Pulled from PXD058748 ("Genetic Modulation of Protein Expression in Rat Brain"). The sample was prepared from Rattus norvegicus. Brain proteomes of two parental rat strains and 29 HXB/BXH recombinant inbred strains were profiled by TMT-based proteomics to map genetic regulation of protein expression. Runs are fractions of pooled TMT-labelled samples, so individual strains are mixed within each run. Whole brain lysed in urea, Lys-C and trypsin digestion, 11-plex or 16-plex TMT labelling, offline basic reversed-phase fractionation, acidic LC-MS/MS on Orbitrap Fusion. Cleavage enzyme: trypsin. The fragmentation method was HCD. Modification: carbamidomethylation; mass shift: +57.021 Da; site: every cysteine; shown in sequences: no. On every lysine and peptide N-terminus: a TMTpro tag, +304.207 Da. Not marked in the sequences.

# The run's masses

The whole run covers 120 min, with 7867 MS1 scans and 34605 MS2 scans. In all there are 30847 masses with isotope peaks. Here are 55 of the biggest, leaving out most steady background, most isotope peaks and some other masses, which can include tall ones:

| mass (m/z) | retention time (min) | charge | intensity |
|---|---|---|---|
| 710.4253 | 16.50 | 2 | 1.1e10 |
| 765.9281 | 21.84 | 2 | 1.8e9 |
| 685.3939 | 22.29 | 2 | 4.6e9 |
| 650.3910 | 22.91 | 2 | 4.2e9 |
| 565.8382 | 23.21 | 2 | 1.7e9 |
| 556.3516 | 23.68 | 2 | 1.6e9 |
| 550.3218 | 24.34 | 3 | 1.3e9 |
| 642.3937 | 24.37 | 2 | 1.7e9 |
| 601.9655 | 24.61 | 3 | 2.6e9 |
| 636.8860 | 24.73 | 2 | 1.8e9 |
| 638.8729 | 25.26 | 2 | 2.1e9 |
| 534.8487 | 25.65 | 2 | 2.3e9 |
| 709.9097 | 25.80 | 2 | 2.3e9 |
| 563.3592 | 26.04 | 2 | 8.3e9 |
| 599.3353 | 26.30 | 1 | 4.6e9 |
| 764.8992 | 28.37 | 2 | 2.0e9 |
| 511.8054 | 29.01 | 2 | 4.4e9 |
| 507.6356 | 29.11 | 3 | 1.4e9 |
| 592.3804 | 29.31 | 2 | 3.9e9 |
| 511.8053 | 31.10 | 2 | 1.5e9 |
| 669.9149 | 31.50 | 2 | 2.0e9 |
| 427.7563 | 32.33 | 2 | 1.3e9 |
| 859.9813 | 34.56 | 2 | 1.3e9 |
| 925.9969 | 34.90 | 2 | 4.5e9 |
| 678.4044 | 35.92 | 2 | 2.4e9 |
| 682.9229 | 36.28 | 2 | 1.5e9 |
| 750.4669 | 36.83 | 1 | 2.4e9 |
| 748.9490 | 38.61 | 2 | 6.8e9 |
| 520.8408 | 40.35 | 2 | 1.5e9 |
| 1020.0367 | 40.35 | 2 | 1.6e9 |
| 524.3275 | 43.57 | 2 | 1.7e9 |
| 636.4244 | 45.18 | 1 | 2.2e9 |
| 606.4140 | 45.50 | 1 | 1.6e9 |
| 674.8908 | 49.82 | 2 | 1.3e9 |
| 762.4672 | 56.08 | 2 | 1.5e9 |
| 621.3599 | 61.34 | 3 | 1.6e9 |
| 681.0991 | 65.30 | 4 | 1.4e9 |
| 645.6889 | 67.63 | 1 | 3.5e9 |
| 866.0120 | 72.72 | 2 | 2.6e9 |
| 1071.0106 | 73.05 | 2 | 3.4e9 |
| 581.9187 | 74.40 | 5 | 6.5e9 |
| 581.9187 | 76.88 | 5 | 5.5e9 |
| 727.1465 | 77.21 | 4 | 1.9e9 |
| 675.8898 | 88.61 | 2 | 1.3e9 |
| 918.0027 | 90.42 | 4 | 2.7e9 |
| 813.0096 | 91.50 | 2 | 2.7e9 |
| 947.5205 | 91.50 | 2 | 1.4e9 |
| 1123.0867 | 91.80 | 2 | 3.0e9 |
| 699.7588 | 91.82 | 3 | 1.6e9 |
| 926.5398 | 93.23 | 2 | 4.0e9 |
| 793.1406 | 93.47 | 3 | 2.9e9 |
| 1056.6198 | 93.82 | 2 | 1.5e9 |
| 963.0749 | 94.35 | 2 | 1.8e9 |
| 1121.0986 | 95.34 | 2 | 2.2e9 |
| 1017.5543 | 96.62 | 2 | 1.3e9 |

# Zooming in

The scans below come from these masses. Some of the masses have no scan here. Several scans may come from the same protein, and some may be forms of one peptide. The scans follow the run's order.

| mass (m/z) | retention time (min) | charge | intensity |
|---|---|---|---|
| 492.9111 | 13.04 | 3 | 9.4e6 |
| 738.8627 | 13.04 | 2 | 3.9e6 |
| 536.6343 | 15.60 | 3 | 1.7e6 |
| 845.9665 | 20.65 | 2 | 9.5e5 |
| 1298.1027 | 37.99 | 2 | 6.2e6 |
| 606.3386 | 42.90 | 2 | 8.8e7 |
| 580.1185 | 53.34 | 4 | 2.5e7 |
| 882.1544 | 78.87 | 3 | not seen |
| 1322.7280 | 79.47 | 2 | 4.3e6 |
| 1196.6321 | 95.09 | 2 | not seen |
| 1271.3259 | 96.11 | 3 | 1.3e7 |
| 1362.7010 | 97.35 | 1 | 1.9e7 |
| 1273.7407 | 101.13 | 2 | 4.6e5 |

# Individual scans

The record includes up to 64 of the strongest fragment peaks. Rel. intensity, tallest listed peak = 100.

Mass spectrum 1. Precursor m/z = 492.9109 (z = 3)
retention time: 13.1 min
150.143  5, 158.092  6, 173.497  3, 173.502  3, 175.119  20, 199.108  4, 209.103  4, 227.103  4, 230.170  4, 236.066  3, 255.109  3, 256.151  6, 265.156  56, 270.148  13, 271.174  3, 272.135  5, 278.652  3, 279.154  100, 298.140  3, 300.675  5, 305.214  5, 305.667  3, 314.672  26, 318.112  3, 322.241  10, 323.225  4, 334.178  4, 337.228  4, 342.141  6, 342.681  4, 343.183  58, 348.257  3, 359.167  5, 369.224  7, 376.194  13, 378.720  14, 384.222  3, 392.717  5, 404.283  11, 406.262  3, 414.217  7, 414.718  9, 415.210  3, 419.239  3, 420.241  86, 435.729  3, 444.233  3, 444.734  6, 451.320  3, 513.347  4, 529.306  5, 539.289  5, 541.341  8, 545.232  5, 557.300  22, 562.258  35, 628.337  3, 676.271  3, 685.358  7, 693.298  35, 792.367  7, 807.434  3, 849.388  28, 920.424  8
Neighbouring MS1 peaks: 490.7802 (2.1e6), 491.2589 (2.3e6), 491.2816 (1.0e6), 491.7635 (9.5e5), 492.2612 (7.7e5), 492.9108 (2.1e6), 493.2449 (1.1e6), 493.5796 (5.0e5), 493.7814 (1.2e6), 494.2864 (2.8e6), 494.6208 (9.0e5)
Possible sequences:
#1 DHAGVMGESNR, probability 0.99
From: Rap1 GTPase-GDP dissociation stimulator 1 (Rap1gds1, A0A0G2K1D2)
Peak identities: 175.119 is y1 | 376.194 is y3 | 562.258 is y5 | 693.298 is y6 | 792.367 is y7 | 849.388 is y8 | 920.424 is y9 | 420.241 is b1 | 557.300 is b2 | 279.154 is b2++ | 628.337 is b3 | 314.672 is b3++ | 685.358 is b4 | 343.183 is b4++ | 392.717 is b5++ | 158.092 is y1-NH3 | 272.135 is y2-NH3 | 359.167 is y3-NH3 | 545.232 is y5-NH3 | 676.271 is y6-NH3 | 539.289 is b2-H2O | 270.148 is b2-H2O++ | 305.667 is b3-H2O++ | 334.178 is b4-H2O++ | 529.306 is a2 | 209.103 is internal HA | 318.112 is internal MGE | 305.214 is cleaved tag

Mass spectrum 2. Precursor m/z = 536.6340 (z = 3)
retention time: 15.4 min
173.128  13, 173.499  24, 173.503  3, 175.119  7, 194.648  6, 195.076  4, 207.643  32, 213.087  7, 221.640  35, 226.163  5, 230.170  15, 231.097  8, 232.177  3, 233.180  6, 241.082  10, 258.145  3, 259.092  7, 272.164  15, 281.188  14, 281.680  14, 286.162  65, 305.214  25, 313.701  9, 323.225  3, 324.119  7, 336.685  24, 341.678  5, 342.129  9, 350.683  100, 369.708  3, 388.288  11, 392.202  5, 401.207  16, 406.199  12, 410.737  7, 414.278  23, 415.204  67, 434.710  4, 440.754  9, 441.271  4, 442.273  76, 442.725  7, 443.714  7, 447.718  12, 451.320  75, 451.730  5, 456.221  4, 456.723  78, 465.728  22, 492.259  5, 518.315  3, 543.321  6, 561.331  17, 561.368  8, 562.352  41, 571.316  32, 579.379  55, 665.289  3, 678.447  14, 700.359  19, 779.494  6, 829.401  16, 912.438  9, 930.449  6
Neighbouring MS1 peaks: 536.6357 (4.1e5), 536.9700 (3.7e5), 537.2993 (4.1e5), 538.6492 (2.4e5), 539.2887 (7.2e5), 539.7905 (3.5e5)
Possible sequences:
#1 HEEETVQK, probability 0.99
From: Rab3 GTPase-activating protein non-catalytic subunit (Rab3gap2, Q5U1Z0)
Peak identities: 451.320 is y1 | 226.163 is y1++ | 579.379 is y2 | 678.447 is y3 | 779.494 is y4 | 442.273 is b1 | 221.640 is b1++ | 571.316 is b2 | 286.162 is b2++ | 700.359 is b3 | 350.683 is b3++ | 829.401 is b4 | 415.204 is b4++ | 930.449 is b5 | 465.728 is b5++ | 561.368 is y2-H2O | 562.352 is y2-NH3 | 281.680 is y2-NH3++ | 341.678 is b3-H2O++ | 406.199 is b4-H2O++ | 912.438 is b5-H2O | 456.723 is b5-H2O++ | 414.278 is a1 | 543.321 is a2 | 213.087 is internal ET-H2O | 231.097 is internal ET | 241.082 is internal EE-H2O | 259.092 is internal EE | 305.214 is cleaved tag

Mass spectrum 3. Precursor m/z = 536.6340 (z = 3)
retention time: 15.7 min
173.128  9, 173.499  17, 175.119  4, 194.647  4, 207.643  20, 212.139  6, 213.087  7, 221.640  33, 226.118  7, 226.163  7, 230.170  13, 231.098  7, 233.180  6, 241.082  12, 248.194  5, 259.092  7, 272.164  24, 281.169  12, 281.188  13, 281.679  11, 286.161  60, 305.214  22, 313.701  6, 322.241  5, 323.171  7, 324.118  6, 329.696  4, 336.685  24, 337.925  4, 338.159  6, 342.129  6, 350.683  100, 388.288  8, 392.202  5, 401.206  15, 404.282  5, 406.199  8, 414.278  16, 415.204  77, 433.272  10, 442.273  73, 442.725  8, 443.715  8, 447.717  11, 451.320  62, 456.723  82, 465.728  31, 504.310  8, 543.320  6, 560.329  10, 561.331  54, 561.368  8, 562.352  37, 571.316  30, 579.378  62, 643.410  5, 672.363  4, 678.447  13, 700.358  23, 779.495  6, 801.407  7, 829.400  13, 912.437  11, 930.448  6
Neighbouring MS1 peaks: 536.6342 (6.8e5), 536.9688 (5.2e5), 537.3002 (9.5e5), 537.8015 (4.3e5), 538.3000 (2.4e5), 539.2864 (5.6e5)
Same precursor as scan 2 and at about the same time. Shared peaks include that scan's b4++, b5, b5++, y1, y1++, y2, y3 and y4.
Possible sequences:
#1 HEEETVQK, probability 0.99
From: Rab3 GTPase-activating protein non-catalytic subunit (Rab3gap2, Q5U1Z0)
Peak identities: 451.320 is y1 | 226.163 is y1++ | 579.378 is y2 | 678.447 is y3 | 779.495 is y4 | 442.273 is b1 | 221.640 is b1++ | 571.316 is b2 | 286.161 is b2++ | 700.358 is b3 | 350.683 is b3++ | 829.400 is b4 | 415.204 is b4++ | 930.448 is b5 | 465.728 is b5++ | 561.368 is y2-H2O | 562.352 is y2-NH3 | 281.679 is y2-NH3++ | 406.199 is b4-H2O++ | 912.437 is b5-H2O | 456.723 is b5-H2O++ | 414.278 is a1 | 543.320 is a2 | 672.363 is a3 | 801.407 is a4 | 213.087 is internal ET-H2O | 231.098 is internal ET | 241.082 is internal EE-H2O | 259.092 is internal EE | 305.214 is cleaved tag

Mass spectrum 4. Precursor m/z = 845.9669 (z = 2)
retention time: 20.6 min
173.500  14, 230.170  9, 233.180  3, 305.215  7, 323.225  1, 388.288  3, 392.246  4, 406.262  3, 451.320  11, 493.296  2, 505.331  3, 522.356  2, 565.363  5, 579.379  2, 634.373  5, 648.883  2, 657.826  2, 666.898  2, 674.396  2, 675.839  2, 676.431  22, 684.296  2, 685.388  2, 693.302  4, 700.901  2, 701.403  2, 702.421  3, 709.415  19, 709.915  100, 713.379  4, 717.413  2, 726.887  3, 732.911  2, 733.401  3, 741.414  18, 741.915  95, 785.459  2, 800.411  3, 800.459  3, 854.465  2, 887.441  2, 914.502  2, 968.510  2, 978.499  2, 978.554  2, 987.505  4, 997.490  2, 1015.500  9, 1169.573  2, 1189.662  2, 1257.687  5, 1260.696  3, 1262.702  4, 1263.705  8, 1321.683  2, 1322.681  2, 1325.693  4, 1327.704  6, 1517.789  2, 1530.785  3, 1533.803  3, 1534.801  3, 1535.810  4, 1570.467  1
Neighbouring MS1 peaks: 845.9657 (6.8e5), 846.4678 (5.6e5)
Possible sequences:
#1 STGYSSQPGAK, probability 0.99
From: WASH complex subunit 5 (Washc5, A0A8I6AFP0)
Peak identities: 451.320 is y1 | 522.356 is y2 | 579.379 is y3 | 676.431 is y4 | 978.554 is y7 | 392.246 is b1 | 493.296 is b2 | 713.379 is b4 | 800.411 is b5 | 887.441 is b6 | 1015.500 is b7 | 1169.573 is b9 | 505.331 is y2-NH3 | 997.490 is b7-H2O | 685.388 is a4 | 987.505 is a7 | 305.215 is cleaved tag

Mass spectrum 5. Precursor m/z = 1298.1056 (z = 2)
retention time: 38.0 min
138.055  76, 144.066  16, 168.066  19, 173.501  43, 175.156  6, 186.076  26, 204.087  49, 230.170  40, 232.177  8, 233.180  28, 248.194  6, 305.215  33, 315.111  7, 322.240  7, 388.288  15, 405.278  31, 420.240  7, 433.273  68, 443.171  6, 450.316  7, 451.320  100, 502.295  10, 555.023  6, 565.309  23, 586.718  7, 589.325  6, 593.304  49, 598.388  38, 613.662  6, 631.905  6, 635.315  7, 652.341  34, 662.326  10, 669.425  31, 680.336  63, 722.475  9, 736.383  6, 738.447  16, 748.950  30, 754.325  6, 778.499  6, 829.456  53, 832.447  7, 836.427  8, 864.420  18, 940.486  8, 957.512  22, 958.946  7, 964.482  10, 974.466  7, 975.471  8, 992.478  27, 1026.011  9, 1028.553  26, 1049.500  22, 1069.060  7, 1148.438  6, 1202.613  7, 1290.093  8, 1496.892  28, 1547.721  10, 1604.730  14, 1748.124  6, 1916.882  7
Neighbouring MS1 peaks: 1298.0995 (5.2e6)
Possible sequences:
#1 QCSPSQGPCCTAQCAFK, probability 0.99
From: Disintegrin and metalloproteinase domain-containing protein 10 (Adam10, Q10743)
Peak identities: 451.320 is y1 | 598.388 is y2 | 669.425 is y3 | 829.456 is y4 | 957.512 is y5 | 1028.553 is y6 | 433.273 is b1 | 593.304 is b2 | 680.336 is b3 | 864.420 is b5 | 992.478 is b6 | 1049.500 is b7 | 940.486 is y5-NH3 | 662.326 is b3-H2O | 974.466 is b6-H2O | 405.278 is a1 | 565.309 is a2 | 652.341 is a3 | 836.427 is a5 | 964.482 is a6 | 315.111 is internal GPC | 443.171 is internal QGPC | 305.215 is cleaved tag

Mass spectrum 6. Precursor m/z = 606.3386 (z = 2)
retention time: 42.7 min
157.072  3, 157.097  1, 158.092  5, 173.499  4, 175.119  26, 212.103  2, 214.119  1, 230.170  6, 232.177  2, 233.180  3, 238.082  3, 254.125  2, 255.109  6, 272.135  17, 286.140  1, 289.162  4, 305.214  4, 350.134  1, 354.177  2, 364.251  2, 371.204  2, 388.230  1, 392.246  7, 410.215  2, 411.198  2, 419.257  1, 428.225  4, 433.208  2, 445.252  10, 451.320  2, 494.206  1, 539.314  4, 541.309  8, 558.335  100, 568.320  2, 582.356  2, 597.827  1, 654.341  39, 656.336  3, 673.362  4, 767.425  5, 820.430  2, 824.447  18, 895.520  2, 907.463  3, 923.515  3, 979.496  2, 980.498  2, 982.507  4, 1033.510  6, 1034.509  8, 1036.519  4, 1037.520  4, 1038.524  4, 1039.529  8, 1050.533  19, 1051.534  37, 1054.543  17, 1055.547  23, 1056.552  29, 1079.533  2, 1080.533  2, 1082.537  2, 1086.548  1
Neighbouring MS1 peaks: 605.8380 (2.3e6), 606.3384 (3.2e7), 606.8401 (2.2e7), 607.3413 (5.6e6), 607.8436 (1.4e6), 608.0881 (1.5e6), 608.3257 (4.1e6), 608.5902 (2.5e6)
Possible sequences:
#1 SFDIGVNR, probability 0.99
From: Glycerophosphocholine cholinephosphodiesterase ENPP6 (Enpp6, B0BND0)
Peak identities: 175.119 is y1 | 289.162 is y2 | 388.230 is y3 | 445.252 is y4 | 558.335 is y5 | 673.362 is y6 | 820.430 is y7 | 392.246 is b1 | 539.314 is b2 | 654.341 is b3 | 767.425 is b4 | 824.447 is b5 | 923.515 is b6 | 158.092 is y1-NH3 | 272.135 is y2-NH3 | 371.204 is y3-NH3 | 428.225 is y4-NH3 | 541.309 is y5-NH3 | 656.336 is y6-NH3 | 364.251 is a1 | 895.520 is a6 | 597.827 is precursor-NH3++ | 157.097 is internal GV | 214.119 is internal VN | 286.140 is internal DIG | 433.208 is internal FDIG | 305.214 is cleaved tag

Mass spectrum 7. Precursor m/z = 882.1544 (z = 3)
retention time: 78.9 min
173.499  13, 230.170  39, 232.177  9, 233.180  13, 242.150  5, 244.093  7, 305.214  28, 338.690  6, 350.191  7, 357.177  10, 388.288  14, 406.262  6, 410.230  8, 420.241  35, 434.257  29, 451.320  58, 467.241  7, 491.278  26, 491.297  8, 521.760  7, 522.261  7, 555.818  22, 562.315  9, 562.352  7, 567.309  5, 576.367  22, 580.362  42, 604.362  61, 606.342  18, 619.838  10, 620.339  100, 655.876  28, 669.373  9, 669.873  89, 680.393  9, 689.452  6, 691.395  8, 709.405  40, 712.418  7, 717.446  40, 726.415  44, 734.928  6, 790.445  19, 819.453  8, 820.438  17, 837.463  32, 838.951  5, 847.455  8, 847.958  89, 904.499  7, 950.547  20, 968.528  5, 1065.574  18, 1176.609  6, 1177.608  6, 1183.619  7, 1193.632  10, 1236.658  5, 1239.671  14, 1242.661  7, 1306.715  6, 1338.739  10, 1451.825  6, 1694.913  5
Possible sequences:
#1 DKEEEVIQDIQEEK, probability 0.99
From: Erythrocyte membrane protein band 4.1-like 2 (Epb41l2, A0A0G2K162)
Peak identities: 451.320 is y1 | 580.362 is y2 | 709.405 is y3 | 837.463 is y4 | 950.547 is y5 | 1065.574 is y6 | 1193.632 is y7 | 1306.715 is y8 | 420.241 is b1 | 491.297 is b3++ | 555.818 is b4++ | 1239.671 is b5 | 620.339 is b5++ | 1338.739 is b6 | 669.873 is b6++ | 1451.825 is b7 | 726.415 is b7++ | 790.445 is b8++ | 1694.913 is b9 | 847.958 is b9++ | 904.499 is b10++ | 968.528 is b11++ | 562.352 is y2-H2O | 691.395 is y3-H2O | 819.453 is y4-H2O | 820.438 is y4-NH3 | 410.230 is y4-H2O++ | 1176.609 is y7-NH3 | 838.951 is b9-H2O++ | 242.150 is internal IQ | 244.093 is internal QD | 357.177 is internal IQD | 305.214 is cleaved tag | 1177.608 is y7-NH3 13C

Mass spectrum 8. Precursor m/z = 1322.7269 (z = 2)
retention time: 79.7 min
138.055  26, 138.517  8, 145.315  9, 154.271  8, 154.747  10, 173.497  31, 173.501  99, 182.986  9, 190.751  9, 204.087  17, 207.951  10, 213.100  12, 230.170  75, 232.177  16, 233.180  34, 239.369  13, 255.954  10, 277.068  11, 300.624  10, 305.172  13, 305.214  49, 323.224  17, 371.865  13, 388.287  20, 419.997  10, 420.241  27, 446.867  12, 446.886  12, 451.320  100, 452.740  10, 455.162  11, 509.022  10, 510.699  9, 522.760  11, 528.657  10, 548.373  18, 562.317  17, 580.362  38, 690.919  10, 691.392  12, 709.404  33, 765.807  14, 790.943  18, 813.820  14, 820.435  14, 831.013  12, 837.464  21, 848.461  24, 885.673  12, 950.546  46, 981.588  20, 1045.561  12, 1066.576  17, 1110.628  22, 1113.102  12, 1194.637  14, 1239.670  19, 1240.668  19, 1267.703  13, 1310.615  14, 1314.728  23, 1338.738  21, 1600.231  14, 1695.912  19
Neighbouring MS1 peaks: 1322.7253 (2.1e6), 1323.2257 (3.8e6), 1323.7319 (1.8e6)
The same neutral mass as scan 7, at another charge. Recurring here: scan 7's b1, b5, b6, y1, y2, y3, y4 and y5.
Possible sequences:
#1 DKEEEVIQDIQEEK, probability 0.99
From: Erythrocyte membrane protein band 4.1-like 2 (Epb41l2, A0A0G2K162)
Peak identities: 451.320 is y1 | 580.362 is y2 | 709.404 is y3 | 837.464 is y4 | 950.546 is y5 | 1113.102 is y13++ | 420.241 is b1 | 981.588 is b3 | 1110.628 is b4 | 1239.670 is b5 | 1338.738 is b6 | 691.392 is y3-H2O | 820.435 is y4-NH3 | 305.214 is cleaved tag | 1240.668 is b5 13C

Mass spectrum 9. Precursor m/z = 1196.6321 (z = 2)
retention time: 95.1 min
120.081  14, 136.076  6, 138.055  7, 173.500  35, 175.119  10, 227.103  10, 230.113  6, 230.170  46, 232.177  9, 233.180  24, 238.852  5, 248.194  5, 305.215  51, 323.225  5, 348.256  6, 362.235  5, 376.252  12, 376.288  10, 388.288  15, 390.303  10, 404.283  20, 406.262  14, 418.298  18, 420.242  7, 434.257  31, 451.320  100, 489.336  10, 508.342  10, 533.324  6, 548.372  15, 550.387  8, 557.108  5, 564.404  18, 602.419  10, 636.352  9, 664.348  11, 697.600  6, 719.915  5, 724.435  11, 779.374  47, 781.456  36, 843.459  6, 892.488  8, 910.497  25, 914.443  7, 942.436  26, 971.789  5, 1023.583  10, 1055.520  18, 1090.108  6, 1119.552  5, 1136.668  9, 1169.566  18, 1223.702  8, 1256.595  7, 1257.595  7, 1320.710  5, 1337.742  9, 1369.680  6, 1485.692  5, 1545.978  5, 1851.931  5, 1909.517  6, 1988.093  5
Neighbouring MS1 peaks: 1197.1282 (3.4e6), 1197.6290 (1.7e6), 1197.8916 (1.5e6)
Possible sequences:
#1 ETEDYLNSLLEGCLK, probability 0.99
From: Consortin, connexin sorting protein (Cnst, A0A8I5ZKG8)
Peak identities: 451.320 is y1 | 564.404 is y2 | 724.435 is y3 | 781.456 is y4 | 910.497 is y5 | 1023.583 is y6 | 1136.668 is y7 | 1223.702 is y8 | 1337.742 is y9 | 434.257 is b1 | 664.348 is b3 | 779.374 is b4 | 942.436 is b5 | 1055.520 is b6 | 1169.566 is b7 | 1256.595 is b8 | 1369.680 is b9 | 892.488 is y5-H2O | 1320.710 is y9-NH3 | 406.262 is a1 | 636.352 is a3 | 914.443 is a5 | 136.076 is Y immonium | 305.215 is cleaved tag | 1257.595 is b8 13C

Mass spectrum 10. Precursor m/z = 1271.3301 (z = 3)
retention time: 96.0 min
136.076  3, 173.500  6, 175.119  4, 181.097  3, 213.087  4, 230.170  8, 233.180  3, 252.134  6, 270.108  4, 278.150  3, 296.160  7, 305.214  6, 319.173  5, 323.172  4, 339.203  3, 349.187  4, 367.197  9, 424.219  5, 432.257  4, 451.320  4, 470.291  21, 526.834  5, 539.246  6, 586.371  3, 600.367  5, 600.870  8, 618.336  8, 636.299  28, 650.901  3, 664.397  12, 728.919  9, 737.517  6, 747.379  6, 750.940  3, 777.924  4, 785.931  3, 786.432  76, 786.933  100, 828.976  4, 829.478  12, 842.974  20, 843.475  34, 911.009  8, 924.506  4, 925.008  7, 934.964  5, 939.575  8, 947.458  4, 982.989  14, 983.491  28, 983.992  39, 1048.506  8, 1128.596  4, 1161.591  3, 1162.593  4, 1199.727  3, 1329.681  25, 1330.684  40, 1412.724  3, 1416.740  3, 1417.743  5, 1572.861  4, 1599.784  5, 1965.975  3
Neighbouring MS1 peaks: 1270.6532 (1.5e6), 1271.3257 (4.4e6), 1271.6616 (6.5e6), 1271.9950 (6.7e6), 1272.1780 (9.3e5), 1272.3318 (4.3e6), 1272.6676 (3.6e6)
Possible sequences:
#1 KSDLFQEDLYPPTAGPDPALTAEEWLSGR, probability 0.99
From: Coronin-1A (Coro1a, Q91ZN1)
Peak identities: 175.119 is y1 | 319.173 is y3 | 432.257 is y4 | 618.336 is y5 | 747.379 is y6 | 947.458 is y8 | 1048.506 is y9 | 1161.591 is y10 | 1329.681 is y12 | 982.989 is y19++ | 737.517 is b1 | 939.575 is b3 | 470.291 is b3++ | 526.834 is b4++ | 1199.727 is b5 | 600.367 is b5++ | 664.397 is b6++ | 728.919 is b7++ | 786.432 is b8++ | 842.974 is b9++ | 924.506 is b10++ | 777.924 is b8-NH3++ | 270.108 is internal GPD | 278.150 is internal PPT-H2O | 296.160 is internal PPT | 367.197 is internal PPTA | 424.219 is internal PPTAG | 539.246 is internal PTAGPD | 136.076 is Y immonium | 305.214 is cleaved tag | 600.870 is b5++ 13C | 786.933 is b8++ 13C | 843.475 is b9++ 13C | 925.008 is b10++ 13C | 983.491 is y19++ 13C | 983.992 is y19++ 13C2 | 1162.593 is y10 13C | 1330.684 is y12 13C

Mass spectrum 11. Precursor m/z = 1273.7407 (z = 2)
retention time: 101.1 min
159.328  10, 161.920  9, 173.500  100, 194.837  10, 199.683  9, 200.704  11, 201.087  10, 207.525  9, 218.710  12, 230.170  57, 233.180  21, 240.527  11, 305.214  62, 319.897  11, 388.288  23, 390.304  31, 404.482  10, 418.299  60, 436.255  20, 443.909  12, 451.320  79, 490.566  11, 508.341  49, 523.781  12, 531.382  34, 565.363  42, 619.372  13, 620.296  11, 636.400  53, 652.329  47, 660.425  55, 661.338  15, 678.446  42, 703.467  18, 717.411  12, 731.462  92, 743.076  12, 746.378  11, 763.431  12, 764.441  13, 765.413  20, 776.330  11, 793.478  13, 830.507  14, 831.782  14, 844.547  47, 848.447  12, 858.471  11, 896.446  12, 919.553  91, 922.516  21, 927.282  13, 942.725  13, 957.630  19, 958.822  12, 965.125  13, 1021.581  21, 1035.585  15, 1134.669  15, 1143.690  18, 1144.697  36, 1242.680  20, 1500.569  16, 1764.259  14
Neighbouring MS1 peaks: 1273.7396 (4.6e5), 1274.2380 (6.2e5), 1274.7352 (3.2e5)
Possible sequences:
#1 LLEALLGEAGLQDPSVQGK, probability 0.99
From: ATP-binding cassette sub-family A member 7 (Abca7, Q7TNJ2)
Peak identities: 451.320 is y1 | 508.341 is y2 | 636.400 is y3 | 919.553 is y6 | 418.299 is b1 | 531.382 is b2 | 660.425 is b3 | 731.462 is b4 | 844.547 is b5 | 957.630 is b6 | 1143.690 is b8 | 619.372 is y3-NH3 | 390.304 is a1 | 703.467 is a4 | 305.214 is cleaved tag
Likely also present: MTDIM(ox)TEGITIVEDINK, charge 2, m/z 1274.18; its peaks: 565.363 is y2 | 652.329 is b3 | 678.446 is y3 | 765.413 is b4 | 793.478 is y4 | 922.516 is y5 | 1021.581 is y6 | 1134.669 is y7

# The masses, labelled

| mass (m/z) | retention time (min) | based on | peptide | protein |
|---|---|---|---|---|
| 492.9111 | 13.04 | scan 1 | DHAGVMGESNR | Rap1gds1 |
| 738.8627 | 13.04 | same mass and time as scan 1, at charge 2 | DHAGVMGESNR | Rap1gds1 |
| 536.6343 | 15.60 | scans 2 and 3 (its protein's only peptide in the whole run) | HEEETVQK | Rab3gap2 (rests on one peptide) |
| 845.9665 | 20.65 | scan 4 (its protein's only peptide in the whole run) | STGYSSQPGAK | Washc5 (rests on one peptide) |
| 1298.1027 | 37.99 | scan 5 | QCSPSQGPCCTAQCAFK | Adam10 |
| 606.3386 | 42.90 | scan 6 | SFDIGVNR | Enpp6 |
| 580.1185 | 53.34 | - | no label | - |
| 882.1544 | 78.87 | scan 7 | DKEEEVIQDIQEEK | Epb41l2 |
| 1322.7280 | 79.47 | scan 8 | DKEEEVIQDIQEEK | Epb41l2 |
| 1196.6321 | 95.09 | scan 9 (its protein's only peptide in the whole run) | ETEDYLNSLLEGCLK | Cnst (rests on one peptide) |
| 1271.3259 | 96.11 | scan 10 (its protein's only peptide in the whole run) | KSDLFQEDLYPPTAGPDPALTAEEWLSGR | Coro1a (rests on one peptide) |
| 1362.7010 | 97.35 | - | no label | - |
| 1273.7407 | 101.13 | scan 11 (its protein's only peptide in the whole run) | LLEALLGEAGLQDPSVQGK | Abca7 (rests on one peptide) |